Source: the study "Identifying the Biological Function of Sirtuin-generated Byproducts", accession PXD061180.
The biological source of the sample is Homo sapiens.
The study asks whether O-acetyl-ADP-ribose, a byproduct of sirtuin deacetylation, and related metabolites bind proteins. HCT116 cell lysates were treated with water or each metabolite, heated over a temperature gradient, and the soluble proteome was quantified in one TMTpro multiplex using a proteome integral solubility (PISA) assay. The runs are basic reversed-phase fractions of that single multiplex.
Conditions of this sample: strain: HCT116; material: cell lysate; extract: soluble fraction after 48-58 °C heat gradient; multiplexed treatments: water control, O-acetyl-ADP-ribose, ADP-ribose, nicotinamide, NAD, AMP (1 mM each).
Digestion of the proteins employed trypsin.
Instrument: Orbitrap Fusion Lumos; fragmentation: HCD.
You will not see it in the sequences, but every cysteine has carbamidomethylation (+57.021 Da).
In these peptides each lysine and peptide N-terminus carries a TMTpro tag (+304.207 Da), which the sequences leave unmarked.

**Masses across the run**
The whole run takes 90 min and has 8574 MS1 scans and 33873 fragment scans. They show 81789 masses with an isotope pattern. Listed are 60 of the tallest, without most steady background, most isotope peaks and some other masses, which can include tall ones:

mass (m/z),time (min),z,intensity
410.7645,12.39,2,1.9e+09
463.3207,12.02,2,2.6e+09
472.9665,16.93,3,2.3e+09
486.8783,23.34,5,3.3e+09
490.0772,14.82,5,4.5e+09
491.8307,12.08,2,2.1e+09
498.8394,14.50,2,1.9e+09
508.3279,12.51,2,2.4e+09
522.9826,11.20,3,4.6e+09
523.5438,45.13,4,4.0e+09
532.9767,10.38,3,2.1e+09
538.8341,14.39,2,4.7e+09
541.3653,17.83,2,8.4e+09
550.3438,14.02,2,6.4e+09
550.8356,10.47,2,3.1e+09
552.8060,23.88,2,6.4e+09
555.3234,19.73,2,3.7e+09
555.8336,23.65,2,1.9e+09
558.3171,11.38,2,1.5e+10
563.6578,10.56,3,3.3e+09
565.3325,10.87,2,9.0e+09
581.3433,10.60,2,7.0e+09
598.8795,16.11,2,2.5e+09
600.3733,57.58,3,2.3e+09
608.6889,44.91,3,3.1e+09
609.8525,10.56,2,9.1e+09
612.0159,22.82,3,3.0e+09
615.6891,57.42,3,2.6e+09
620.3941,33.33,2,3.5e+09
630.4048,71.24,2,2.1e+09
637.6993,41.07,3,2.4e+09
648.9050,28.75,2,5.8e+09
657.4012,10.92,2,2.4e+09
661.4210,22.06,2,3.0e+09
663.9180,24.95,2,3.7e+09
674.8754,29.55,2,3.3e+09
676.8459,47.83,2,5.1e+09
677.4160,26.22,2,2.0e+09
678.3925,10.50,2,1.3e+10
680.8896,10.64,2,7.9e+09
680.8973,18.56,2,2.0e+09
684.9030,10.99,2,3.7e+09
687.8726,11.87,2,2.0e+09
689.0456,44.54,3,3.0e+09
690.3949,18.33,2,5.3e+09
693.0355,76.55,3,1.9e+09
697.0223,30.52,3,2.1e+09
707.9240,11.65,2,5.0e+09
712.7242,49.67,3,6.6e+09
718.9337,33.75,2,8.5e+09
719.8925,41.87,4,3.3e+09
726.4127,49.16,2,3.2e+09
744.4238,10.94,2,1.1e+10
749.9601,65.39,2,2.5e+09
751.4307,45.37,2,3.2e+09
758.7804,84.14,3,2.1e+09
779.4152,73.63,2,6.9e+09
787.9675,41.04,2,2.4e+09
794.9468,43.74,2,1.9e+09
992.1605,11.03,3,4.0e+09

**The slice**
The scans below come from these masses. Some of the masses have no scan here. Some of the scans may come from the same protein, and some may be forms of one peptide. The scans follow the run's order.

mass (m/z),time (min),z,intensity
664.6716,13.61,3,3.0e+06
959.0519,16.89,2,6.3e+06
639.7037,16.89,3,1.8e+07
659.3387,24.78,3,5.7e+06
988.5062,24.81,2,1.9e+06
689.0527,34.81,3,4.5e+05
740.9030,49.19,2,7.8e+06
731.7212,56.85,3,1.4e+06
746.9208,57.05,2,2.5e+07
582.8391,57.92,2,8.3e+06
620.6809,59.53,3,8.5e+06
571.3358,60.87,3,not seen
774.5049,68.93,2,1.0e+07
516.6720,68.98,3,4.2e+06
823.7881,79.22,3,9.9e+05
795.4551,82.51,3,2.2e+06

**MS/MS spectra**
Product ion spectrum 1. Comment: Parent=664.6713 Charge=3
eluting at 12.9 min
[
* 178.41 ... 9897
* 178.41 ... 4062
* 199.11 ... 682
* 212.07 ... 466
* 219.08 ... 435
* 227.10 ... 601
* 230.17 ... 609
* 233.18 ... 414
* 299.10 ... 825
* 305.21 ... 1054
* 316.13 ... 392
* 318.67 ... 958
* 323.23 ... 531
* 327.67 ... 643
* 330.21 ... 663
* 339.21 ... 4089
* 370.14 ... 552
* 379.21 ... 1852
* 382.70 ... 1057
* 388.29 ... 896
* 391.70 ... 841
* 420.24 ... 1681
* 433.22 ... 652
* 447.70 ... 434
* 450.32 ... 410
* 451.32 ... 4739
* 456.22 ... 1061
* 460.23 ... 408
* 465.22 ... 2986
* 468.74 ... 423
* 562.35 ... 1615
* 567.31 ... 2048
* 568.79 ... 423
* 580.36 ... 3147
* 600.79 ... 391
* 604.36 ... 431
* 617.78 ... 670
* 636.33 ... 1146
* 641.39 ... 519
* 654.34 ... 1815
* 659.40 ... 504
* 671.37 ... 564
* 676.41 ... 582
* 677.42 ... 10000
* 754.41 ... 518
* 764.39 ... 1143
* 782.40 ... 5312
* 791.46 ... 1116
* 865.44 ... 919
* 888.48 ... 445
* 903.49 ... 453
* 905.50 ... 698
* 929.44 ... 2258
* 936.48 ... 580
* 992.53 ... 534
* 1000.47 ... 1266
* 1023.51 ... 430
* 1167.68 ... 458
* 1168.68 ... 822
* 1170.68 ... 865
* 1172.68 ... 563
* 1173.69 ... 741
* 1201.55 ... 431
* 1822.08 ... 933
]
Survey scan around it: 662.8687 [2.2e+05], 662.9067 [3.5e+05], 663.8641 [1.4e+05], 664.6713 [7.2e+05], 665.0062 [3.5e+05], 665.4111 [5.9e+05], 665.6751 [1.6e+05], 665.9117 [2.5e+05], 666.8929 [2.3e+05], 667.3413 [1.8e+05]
Marked peaks: 451.32 y1 +K, 580.36 y2 +E, 677.42 y3 +P, 339.21 y3²⁺, 791.46 y4 +N, 905.50 y5 +N, 992.53 y6 +S, 420.24 b1 +D, 567.31 b2 +F, 654.34 b3 +S, 782.40 b4 +Q, 929.44 b5 +M[Oxidation], 1000.47 b6 +A, 1201.55 b8 +SN, 562.35 y2-H2O, 659.40 y3-H2O, 330.21 y3-H2O²⁺, 888.48 y5-NH3, 636.33 b3-H2O, 764.39 b4-H2O, 865.44 b5-CH4SO, 936.48 b6-CH4SO, 1023.51 b7-CH4SO, 754.41 a4, 199.11 int PE-CO, 219.08 int M[Oxidation]A, 227.10 int PE, 316.13 int SNN, 305.21 cleaved tag
Leading candidate: DFSQM[Oxidation]ASNNPEK
Certainty: 99%
Source protein: Arf-GAP with coiled-coil, ANK repeat and PH domain-containing protein 2 (ACAP2, Q15057)

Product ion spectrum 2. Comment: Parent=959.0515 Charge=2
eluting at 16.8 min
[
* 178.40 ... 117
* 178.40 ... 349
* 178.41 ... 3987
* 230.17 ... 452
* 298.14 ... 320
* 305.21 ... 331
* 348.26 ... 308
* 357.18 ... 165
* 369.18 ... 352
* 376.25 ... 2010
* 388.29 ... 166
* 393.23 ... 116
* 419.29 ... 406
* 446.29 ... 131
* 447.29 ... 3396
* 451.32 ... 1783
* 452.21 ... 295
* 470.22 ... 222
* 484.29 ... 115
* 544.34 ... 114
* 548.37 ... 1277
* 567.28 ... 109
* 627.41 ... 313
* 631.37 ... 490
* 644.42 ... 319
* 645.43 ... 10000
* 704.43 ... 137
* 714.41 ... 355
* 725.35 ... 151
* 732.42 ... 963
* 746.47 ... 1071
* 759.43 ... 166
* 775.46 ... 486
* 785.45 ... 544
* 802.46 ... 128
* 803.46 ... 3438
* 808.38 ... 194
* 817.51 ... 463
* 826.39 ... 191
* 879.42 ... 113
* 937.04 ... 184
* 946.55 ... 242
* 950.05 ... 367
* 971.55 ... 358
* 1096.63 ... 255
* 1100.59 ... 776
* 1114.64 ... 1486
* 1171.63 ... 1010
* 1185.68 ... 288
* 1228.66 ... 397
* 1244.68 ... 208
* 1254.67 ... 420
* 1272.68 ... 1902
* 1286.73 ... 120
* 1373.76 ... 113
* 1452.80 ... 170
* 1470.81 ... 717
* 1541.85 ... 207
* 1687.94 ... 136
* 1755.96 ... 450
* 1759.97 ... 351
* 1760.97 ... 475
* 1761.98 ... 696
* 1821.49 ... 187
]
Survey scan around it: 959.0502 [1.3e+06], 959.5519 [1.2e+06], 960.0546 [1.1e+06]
Marked peaks: 451.32 y1 +K, 548.37 y2 +P, 645.43 y3 +P, 746.47 y4 +T, 817.51 y5 +A, 946.55 y6 +E, 1114.64 y8 +PA, 1185.68 y9 +A, 1286.73 y10 +T, 1373.76 y11 +S, 1470.81 y12 +P, 1541.85 y13 +A, 376.25 b1 +A, 447.29 b2 +A, 544.34 b3 +P, 631.37 b4 +S, 732.42 b5 +T, 803.46 b6 +A, 971.55 b8 +PA, 1100.59 b9 +E, 1171.63 b10 +A, 1272.68 b11 +T, 627.41 y3-H2O, 1096.63 y8-H2O, 1452.80 y12-H2O, 714.41 b5-H2O, 785.45 b6-H2O, 1254.67 b11-H2O, 348.26 a1, 419.29 a2, 704.43 a5, 775.46 a6, 1244.68 a11, 950.05 p-H2O²⁺, 298.14 int PAE, 357.18 int APST, 369.18 int APAE, 470.22 int PAEAT, 567.28 int PAEATP, 305.21 cleaved tag
Leading candidate: AAPSTAPAEATPPK
Certainty: 99%
Source protein: BAG family molecular chaperone regulator 3 (BAG3, O95817)

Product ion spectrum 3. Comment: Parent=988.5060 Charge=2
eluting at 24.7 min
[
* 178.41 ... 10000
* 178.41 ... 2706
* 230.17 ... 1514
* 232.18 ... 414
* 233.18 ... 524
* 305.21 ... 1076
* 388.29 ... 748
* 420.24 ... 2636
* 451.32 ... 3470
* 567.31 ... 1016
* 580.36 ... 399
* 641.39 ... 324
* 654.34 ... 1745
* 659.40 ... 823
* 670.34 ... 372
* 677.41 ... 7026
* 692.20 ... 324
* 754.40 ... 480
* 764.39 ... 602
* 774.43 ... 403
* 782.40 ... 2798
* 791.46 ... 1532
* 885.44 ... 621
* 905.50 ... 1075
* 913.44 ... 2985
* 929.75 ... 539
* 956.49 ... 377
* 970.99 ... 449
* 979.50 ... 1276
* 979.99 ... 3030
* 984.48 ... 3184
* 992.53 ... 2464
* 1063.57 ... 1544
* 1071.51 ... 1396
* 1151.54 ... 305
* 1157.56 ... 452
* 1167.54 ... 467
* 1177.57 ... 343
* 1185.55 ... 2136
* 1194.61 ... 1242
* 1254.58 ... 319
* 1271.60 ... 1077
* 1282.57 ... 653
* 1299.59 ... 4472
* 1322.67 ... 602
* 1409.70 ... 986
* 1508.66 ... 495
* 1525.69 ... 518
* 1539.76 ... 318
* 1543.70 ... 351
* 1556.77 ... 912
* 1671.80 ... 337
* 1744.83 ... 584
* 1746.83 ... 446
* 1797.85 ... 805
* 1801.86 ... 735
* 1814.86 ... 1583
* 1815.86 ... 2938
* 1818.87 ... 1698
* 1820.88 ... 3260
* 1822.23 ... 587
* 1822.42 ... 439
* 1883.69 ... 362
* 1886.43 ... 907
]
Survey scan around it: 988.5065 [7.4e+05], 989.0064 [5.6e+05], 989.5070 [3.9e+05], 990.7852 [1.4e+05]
Relative to scan 1, the neutral mass is about 15.99 Da lighter. The peaks in common include that scan's b3, b4, y1, y2, y3, y4, y5 and y6. Shifted by that mass: that scan's b5 to 913.44, b6 to 984.48, b8 to 1185.55.
Marked peaks: 451.32 y1 +K, 580.36 y2 +E, 677.41 y3 +P, 791.46 y4 +N, 905.50 y5 +N, 992.53 y6 +S, 1063.57 y7 +A, 1194.61 y8 +M, 1322.67 y9 +Q, 1409.70 y10 +S, 1556.77 y11 +F, 420.24 b1 +D, 567.31 b2 +F, 654.34 b3 +S, 782.40 b4 +Q, 913.44 b5 +M, 984.48 b6 +A, 1071.51 b7 +S, 1185.55 b8 +N, 1299.59 b9 +N, 1525.69 b11 +PE, 659.40 y3-H2O, 774.43 y4-NH3, 1177.57 y8-NH3, 764.39 b4-H2O, 1167.54 b8-H2O, 1282.57 b9-NH3, 1508.66 b11-NH3, 754.40 a4, 885.44 a5, 956.49 a6, 1157.56 a8, 1271.60 a9, 979.50 p-H2O²⁺, 979.99 p-NH3²⁺, 305.21 cleaved tag
Leading candidate: DFSQMASNNPEK
Certainty: 99%
Source protein: Arf-GAP with coiled-coil, ANK repeat and PH domain-containing protein 2 (ACAP2, Q15057)

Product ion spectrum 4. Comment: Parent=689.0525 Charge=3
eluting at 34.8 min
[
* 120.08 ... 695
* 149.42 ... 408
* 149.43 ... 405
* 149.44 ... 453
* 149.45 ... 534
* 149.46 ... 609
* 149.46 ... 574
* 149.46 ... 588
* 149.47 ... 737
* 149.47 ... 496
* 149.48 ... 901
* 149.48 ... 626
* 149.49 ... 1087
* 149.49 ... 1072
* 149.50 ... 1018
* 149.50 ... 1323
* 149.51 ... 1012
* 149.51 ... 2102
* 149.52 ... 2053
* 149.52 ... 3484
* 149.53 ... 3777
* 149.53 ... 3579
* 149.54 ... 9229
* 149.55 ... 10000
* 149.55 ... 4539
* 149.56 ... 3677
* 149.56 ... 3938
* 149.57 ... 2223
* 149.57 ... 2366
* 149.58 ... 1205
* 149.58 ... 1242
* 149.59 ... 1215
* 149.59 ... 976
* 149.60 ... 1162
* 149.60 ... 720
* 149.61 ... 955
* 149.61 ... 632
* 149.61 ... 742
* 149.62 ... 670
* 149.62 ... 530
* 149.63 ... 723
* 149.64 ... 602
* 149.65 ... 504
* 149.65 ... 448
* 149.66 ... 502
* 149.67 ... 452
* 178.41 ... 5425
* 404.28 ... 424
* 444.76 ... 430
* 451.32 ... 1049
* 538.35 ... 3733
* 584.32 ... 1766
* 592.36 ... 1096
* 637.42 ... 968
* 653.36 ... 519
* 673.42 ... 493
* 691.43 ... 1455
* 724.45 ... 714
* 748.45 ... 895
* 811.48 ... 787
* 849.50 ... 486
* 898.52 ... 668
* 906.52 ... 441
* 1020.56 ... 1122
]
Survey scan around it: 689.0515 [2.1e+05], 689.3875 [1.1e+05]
Marked peaks: 451.32 y1 +K, 538.35 y2 +S, 637.42 y3 +V, 724.45 y4 +S, 811.48 y5 +S, 898.52 y6 +S, 404.28 b1 +V, 592.36 b3 +TS, 691.43 b4 +V, 748.45 b5 +G, 849.50 b6 +T, 906.52 b7 +G, 1020.56 b8 +N, 673.42 b4-H2O, 120.08 Imm-F
Leading candidate: VTSVGTGNFSSSVSK
Certainty: 99%
Source protein: Ligand-dependent nuclear receptor-interacting factor 1 (LRIF1, Q5T3J3)

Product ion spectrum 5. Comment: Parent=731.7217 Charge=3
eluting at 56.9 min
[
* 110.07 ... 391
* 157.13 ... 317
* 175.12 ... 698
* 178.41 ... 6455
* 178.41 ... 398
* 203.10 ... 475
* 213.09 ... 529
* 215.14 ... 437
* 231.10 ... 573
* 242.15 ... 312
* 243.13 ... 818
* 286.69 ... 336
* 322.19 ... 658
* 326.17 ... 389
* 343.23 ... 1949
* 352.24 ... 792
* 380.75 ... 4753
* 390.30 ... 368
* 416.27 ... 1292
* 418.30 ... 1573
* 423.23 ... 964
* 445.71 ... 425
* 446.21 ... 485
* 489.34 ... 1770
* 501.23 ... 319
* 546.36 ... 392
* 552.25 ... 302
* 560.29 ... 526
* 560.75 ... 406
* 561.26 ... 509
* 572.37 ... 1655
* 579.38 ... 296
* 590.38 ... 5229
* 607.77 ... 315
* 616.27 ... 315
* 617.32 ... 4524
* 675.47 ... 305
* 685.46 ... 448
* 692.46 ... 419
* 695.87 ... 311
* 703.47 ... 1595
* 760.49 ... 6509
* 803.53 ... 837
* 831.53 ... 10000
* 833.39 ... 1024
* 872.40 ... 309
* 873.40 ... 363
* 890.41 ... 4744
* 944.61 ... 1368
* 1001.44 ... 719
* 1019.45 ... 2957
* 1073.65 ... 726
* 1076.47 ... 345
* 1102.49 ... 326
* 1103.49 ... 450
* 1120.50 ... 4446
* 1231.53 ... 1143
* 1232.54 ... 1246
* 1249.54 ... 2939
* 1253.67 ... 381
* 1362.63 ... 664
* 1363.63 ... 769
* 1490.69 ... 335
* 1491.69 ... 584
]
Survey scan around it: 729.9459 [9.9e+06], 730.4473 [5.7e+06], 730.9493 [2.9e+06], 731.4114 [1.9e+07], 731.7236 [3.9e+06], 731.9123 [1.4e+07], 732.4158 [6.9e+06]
Marked peaks: 175.12 y1 +R, 322.19 y2 +F, 423.23 y3 +T, 560.29 y4 +H, 617.32 y5 +G, 833.39 y7 +TD, 890.41 y8 +G, 445.71 y8²⁺, 1019.45 y9 +E, 1120.50 y10 +T, 560.75 y10²⁺, 1249.54 y11 +E, 1362.63 y12 +L, 1490.69 y14 +GA, 418.30 b1 +L, 489.34 b2 +A, 590.38 b3 +T, 703.47 b4 +L, 760.49 b5 +G, 831.53 b6 +A, 944.61 b7 +L, 1073.65 b8 +E, 872.40 y8-H2O, 1001.44 y9-H2O, 501.23 y9-H2O²⁺, 1102.49 y10-H2O, 1231.53 y11-H2O, 616.27 y11-H2O²⁺, 572.37 b3-H2O, 685.46 b4-H2O, 390.30 a1, 675.47 a4, 803.53 a6, 203.10 int ET-CO, 213.09 int ET-H2O, 215.14 int TL, 231.10 int ET, 242.15 int LGA, 243.13 int LE, 110.07 Imm-H, 446.21 y8²⁺ isotope, 561.26 y10²⁺ isotope, 1232.54 y11-H2O isotope, 1363.63 y12 isotope, 1491.69 y14 isotope
Leading candidate: LATLGALETEGTDGHTFR
Certainty: 99%
Source protein: Nucleoside diphosphate phosphatase ENTPD5 (ENTPD5, O75356)

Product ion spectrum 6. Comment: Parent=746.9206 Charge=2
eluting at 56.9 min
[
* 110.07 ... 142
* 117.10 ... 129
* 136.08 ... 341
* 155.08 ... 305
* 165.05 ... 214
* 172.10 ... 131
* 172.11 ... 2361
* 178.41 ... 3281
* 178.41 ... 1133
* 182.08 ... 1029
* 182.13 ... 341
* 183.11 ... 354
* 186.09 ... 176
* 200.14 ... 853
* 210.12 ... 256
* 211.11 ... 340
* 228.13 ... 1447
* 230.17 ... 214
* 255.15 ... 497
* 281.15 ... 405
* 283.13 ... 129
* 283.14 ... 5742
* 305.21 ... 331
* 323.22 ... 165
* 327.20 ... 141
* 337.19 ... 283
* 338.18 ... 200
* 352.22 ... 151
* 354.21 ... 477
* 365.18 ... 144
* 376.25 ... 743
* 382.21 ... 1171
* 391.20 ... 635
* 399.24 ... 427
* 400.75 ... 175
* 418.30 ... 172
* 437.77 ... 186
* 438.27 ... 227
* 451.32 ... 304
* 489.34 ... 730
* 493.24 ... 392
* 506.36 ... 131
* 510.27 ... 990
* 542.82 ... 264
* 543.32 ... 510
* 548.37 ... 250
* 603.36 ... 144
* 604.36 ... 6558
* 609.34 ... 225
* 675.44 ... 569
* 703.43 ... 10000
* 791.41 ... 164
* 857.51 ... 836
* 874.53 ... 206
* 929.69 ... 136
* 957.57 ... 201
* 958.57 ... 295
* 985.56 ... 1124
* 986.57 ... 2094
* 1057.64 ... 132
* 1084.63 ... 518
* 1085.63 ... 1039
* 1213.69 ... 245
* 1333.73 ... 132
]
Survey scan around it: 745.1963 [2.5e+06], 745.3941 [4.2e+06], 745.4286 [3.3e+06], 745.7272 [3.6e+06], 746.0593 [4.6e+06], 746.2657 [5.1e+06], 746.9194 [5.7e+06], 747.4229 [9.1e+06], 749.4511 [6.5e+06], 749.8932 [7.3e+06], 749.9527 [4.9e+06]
Marked peaks: 182.08 y1 +Y, 281.15 y2 +V, 376.25 b1 +A, 489.34 b2 +I, 604.36 b3 +D, 703.43 b4 +V, 857.51 b6 +PG, 985.56 b7 +Q, 1084.63 b8 +V, 391.20 y3-H2O, 675.44 a4, 957.57 a7, 155.08 int PG, 186.09 int GQ, 200.14 int QV-CO, 228.13 int QV, 283.14 int PGQ, 327.20 int VQV, 382.21 int VPGQ, 510.27 int PGQVQ, 609.34 int PGQVQV, 136.08 Imm-Y, 305.21 cleaved tag
Leading candidate: AIDVPGQVQVY
Certainty: 99%
Source protein: BAG family molecular chaperone regulator 3 (BAG3, O95817)

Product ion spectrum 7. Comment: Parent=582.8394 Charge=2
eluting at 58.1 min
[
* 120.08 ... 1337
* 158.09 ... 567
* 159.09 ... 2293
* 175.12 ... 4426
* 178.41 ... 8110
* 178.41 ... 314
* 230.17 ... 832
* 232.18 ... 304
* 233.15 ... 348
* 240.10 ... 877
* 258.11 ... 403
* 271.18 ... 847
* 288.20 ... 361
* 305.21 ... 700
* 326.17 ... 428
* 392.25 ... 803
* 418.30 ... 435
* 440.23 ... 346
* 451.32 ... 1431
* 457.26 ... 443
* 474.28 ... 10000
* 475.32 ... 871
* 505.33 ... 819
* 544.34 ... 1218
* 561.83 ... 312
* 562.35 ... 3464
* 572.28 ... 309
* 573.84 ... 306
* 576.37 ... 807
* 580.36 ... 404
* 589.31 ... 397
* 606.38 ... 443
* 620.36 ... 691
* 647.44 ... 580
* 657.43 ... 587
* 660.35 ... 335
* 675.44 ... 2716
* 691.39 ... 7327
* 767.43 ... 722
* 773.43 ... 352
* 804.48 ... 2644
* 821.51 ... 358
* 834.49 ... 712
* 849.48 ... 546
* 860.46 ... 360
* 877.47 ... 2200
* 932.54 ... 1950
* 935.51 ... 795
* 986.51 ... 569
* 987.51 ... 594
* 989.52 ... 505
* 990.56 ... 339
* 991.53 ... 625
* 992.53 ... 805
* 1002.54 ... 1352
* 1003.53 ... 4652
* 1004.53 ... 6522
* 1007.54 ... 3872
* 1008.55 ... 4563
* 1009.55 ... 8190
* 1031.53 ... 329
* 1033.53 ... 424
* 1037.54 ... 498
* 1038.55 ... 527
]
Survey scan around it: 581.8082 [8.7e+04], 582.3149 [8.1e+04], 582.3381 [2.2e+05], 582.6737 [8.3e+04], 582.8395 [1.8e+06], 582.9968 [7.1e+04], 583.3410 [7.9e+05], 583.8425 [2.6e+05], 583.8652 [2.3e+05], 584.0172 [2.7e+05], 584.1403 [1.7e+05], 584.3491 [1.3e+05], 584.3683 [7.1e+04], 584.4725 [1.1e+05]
Marked peaks: 175.12 y1 +R, 288.20 y2 +L, 474.28 y3 +W, 589.31 y4 +D, 660.35 y5 +A, 773.43 y6 +I, 392.25 b1 +S, 505.33 b2 +I, 576.37 b3 +A, 691.39 b4 +D, 877.47 b5 +W, 990.56 b6 +L, 158.09 y1-NH3, 271.18 y2-NH3, 457.26 y3-NH3, 572.28 y4-NH3, 849.48 a5, 573.84 p-H2O²⁺, 159.09 Imm-W, 305.21 cleaved tag
Leading candidate: SIADWLR
Certainty: 99%
Source protein: Anaphase-promoting complex subunit 1 (ANAPC1, Q9H1A4)

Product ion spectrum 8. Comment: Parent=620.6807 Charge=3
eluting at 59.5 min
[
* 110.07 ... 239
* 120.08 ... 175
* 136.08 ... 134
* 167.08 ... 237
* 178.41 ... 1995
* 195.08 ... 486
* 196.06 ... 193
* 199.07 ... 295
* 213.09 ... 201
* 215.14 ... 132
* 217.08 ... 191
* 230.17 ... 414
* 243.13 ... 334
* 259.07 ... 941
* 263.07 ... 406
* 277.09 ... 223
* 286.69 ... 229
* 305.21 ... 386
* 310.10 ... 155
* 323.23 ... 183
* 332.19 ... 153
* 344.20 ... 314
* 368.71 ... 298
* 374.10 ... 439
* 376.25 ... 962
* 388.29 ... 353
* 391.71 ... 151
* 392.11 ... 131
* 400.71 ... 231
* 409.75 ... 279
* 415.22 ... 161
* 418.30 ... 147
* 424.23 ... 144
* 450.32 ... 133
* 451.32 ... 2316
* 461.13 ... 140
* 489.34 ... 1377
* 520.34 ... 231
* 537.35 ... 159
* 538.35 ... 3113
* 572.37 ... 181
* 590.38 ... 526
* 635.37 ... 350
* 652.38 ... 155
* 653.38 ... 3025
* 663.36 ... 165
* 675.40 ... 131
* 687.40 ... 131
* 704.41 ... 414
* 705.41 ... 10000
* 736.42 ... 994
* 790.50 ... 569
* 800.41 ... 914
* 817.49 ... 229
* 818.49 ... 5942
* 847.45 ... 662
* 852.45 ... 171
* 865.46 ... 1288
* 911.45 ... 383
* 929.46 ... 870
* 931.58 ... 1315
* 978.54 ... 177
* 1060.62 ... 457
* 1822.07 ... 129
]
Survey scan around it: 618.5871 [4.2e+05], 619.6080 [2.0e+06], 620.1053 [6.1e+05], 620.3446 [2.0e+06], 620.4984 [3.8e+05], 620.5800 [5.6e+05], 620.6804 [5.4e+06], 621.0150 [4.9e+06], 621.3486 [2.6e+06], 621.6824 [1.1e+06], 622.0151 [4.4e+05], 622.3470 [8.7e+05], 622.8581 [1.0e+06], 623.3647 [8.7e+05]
Marked peaks: 451.32 y1 +K, 538.35 y2 +S, 653.38 y3 +D, 800.41 y4 +M[Oxidation], 400.71 y4²⁺, 929.46 y5 +E, 376.25 b1 +A, 489.34 b2 +I, 590.38 b3 +T, 705.41 b4 +D, 818.49 b5 +I, 931.58 b6 +I, 1060.62 b7 +E, 520.34 y2-H2O, 635.37 y3-H2O, 736.42 y4-CH4SO, 368.71 y4-CH4SO²⁺, 391.71 y4-H2O²⁺, 865.46 y5-CH4SO, 911.45 y5-H2O, 978.54 y6-CH4SO, 572.37 b3-H2O, 687.40 b4-H2O, 790.50 a5, 199.07 int TD-H2O, 215.14 int IT, 217.08 int TD, 243.13 int IE, 259.07 int EM[Oxidation]-H2O, 263.07 int M[Oxidation]D, 277.09 int EM[Oxidation], 374.10 int EM[Oxidation]D-H2O, 392.11 int EM[Oxidation]D, 305.21 cleaved tag
Leading candidate: AITDIIEM[Oxidation]DSK
Certainty: 99%
Source protein: Rab5 GDP/GTP exchange factor (RABGEF1, Q9UJ41)

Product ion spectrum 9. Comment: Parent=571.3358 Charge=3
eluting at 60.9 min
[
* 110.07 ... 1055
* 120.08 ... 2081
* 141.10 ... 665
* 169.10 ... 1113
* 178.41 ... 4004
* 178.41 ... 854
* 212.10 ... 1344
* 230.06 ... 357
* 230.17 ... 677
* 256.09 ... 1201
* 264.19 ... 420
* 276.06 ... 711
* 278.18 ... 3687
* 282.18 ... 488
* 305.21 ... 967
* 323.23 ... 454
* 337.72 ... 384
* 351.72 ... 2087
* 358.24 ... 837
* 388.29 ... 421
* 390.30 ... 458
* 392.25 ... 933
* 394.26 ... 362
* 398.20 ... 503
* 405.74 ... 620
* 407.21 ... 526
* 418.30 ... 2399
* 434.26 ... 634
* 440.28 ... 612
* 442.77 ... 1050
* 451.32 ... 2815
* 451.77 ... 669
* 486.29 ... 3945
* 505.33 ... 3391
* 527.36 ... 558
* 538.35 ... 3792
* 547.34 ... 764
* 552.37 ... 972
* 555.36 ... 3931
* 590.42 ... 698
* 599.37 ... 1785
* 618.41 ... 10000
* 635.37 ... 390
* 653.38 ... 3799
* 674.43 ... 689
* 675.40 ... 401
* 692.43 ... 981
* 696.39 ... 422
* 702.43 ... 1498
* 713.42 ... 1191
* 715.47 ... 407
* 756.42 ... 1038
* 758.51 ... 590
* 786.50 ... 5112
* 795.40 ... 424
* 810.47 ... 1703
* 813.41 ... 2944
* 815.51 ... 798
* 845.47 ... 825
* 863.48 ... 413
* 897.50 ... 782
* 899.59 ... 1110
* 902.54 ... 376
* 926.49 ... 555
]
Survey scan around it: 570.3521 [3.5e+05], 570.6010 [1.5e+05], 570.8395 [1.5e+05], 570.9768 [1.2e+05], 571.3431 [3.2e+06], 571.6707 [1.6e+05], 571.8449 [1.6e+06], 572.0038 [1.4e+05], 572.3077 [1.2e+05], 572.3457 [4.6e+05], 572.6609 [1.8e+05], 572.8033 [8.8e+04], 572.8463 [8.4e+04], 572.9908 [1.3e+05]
Marked peaks: 451.32 y1 +K, 538.35 y2 +S, 653.38 y3 +D, 813.41 y4 +C, 407.21 y4²⁺, 926.49 y5 +L, 392.25 b1 +S, 505.33 b2 +L, 618.41 b3 +L, 715.47 b4 +P, 786.50 b5 +A, 899.59 b6 +L, 635.37 y3-H2O, 795.40 y4-H2O, 398.20 y4-H2O²⁺, 590.42 a3, 758.51 a5, 141.10 int PA-CO, 169.10 int PA, 276.06 int CD, 282.18 int LPA, 305.21 cleaved tag
Leading candidate: SLLPALCDSK
Certainty: 99%
Source protein: DNA repair nuclease/redox regulator APEX1 (APEX1, P27695)

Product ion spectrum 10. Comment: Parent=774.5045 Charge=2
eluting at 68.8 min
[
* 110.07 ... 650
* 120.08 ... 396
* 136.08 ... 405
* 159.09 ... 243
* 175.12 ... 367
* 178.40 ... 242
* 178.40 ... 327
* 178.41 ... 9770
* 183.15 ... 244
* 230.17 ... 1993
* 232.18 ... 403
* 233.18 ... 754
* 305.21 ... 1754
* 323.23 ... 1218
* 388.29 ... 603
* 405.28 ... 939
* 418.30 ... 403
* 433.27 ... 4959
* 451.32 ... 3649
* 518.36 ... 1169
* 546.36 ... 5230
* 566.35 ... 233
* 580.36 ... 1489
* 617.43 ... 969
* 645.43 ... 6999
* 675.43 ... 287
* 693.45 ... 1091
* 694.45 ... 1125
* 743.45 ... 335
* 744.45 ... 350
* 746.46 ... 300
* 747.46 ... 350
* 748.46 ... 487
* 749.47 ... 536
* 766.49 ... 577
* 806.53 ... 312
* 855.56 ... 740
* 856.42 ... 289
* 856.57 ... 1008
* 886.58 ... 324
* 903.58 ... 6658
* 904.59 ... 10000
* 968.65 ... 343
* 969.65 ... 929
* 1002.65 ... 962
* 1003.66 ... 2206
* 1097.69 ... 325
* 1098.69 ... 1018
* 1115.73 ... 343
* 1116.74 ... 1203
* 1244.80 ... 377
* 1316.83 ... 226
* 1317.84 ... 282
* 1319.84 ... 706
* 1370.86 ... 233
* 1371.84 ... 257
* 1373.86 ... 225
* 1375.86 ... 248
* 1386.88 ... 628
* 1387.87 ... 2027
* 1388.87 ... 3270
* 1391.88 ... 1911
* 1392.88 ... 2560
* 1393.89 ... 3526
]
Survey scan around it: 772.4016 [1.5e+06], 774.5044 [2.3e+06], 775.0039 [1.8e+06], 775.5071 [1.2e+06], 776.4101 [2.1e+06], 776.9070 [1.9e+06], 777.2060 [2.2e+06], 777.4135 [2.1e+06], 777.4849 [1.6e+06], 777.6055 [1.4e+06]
Marked peaks: 451.32 y1 +K, 580.36 y2 +E, 693.45 y3 +L, 806.53 y4 +L, 903.58 y5 +P, 1002.65 y6 +V, 1115.73 y7 +I, 433.27 b1 +Q, 546.36 b2 +I, 645.43 b3 +V, 855.56 b5 +PL, 968.65 b6 +L, 1097.69 b7 +E, 405.28 a1, 518.36 a2, 617.43 a3, 305.21 cleaved tag
Leading candidate: QIVPLLEK
Certainty: 99%
Source protein: tRNA (32-2'-O)-methyltransferase regulator THADA (THADA, Q6YHU6)

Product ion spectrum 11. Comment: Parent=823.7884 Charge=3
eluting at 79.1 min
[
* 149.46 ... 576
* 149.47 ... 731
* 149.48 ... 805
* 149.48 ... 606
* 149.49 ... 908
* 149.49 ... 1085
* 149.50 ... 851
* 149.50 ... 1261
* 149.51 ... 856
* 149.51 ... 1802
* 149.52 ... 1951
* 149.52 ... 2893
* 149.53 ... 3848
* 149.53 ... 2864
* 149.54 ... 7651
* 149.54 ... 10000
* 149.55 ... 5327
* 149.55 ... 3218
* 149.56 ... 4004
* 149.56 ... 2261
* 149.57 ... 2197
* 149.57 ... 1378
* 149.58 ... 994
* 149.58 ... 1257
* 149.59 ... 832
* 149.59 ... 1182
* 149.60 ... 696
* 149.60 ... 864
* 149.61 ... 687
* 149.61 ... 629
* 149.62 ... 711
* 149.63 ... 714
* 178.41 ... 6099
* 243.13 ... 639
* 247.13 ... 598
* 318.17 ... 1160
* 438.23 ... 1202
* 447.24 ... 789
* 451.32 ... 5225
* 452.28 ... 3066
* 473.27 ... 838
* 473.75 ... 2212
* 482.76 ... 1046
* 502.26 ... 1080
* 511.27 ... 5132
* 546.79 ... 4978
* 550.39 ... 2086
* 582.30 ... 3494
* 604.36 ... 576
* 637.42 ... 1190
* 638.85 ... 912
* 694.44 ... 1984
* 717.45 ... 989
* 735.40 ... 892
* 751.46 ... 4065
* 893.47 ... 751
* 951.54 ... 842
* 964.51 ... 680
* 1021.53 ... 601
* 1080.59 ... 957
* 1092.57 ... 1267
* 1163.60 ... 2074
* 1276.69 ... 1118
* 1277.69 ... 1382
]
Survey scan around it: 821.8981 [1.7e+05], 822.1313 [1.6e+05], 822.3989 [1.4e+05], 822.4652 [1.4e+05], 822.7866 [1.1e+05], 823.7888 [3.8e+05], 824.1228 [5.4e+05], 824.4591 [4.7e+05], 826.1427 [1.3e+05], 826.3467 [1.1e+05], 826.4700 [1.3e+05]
Marked peaks: 451.32 y1 +K, 550.39 y2 +V, 637.42 y3 +S, 694.44 y4 +G, 751.46 y5 +G, 951.54 y7 +EA, 1080.59 y8 +E, 452.28 b1 +F, 735.40 b4 +PGE, 893.47 b6 +GT, 964.51 b7 +A, 1021.53 b8 +G, 1092.57 b9 +A, 1163.60 b10 +A, 1276.69 b11 +L, 1277.69 b11 isotope
Leading candidate: FPGEGTAGAALLEEAGGSVK
Certainty: 99%
Source protein: Lysine-specific demethylase 4B (KDM4B, O94953)

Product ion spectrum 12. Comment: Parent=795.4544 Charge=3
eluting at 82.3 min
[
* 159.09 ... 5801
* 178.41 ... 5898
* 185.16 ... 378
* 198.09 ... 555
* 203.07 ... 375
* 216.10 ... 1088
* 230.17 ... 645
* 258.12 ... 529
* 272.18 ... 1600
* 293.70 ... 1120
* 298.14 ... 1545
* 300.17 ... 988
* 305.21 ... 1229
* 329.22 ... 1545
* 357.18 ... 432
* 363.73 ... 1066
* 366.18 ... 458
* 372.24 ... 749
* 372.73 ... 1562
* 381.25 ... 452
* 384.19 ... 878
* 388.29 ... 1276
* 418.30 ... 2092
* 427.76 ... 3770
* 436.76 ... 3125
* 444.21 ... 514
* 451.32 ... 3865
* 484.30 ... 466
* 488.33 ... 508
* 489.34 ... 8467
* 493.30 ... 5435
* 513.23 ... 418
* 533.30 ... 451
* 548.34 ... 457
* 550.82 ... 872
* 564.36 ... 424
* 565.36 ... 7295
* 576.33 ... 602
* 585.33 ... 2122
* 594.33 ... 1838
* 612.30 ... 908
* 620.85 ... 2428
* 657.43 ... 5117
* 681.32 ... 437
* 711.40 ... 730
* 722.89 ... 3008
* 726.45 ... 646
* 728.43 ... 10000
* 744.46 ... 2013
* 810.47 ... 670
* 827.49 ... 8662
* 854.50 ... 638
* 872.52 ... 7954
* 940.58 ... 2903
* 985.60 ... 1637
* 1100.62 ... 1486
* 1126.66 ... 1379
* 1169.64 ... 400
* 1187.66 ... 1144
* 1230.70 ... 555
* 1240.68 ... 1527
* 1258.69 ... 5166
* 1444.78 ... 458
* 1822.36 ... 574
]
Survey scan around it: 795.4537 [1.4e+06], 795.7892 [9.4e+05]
Marked peaks: 451.32 y1 +K, 565.36 y2 +N, 728.43 y3 +Y, 827.49 y4 +V, 940.58 y5 +I, 1126.66 y6 +W, 418.30 b1 +I, 489.34 b2 +A, 657.43 b4 +PA, 744.46 b5 +S, 872.52 b6 +Q, 985.60 b7 +I, 1100.62 b8 +D, 1187.66 b9 +S, 1258.69 b10 +A, 1444.78 b11 +W, 548.34 y2-NH3, 711.40 y3-NH3, 810.47 y4-NH3, 726.45 b5-H2O, 854.50 b6-H2O, 1169.64 b9-H2O, 1240.68 b10-H2O, 1230.70 a10, 198.09 int SQ-H2O, 203.07 int DS, 216.10 int SQ, 258.12 int AW, 272.18 int WI-CO, 300.17 int WI, 357.18 int QID, 384.19 int PASQ, 444.21 int SQID, 612.30 int PASQID, 159.09 Imm-W, 305.21 cleaved tag
Leading candidate: IAPASQIDSAWIVYNK
Certainty: 99%
Source protein: Anaphase-promoting complex subunit 1 (ANAPC1, Q9H1A4)

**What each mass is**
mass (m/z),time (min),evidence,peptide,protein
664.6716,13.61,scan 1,DFSQM[Oxidation]ASNNPEK,ACAP2
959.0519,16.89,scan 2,AAPSTAPAEATPPK,BAG3
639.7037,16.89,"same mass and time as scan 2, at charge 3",AAPSTAPAEATPPK,BAG3
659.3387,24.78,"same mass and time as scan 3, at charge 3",DFSQMASNNPEK,ACAP2
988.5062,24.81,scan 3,DFSQMASNNPEK,ACAP2
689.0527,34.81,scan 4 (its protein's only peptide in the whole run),VTSVGTGNFSSSVSK,LRIF1 (rests on one peptide)
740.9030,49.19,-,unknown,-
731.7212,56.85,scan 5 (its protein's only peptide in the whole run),LATLGALETEGTDGHTFR,ENTPD5 (rests on one peptide)
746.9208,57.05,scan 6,AIDVPGQVQVY,BAG3
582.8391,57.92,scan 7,SIADWLR,ANAPC1
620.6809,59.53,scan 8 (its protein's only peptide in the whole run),AITDIIEM[Oxidation]DSK,RABGEF1 (rests on one peptide)
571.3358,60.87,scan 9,SLLPALCDSK,APEX1
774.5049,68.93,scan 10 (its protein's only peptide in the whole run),QIVPLLEK,THADA (rests on one peptide)
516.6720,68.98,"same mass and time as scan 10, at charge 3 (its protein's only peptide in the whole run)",QIVPLLEK,THADA (rests on one peptide)
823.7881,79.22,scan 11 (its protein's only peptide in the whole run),FPGEGTAGAALLEEAGGSVK,KDM4B (rests on one peptide)
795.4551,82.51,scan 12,IAPASQIDSAWIVYNK,ANAPC1

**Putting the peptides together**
- Scans 2 and 6: 2 peptides of BAG family molecular chaperone regulator 3 (BAG3, O95817). These scans cover residues 396-409 and 498-508 of its 575 residues.
- Scans 7 and 12: 2 peptides of Anaphase-promoting complex subunit 1 (ANAPC1, Q9H1A4). These scans cover residues 1147-1162 and 1382-1388 of its 1944 residues.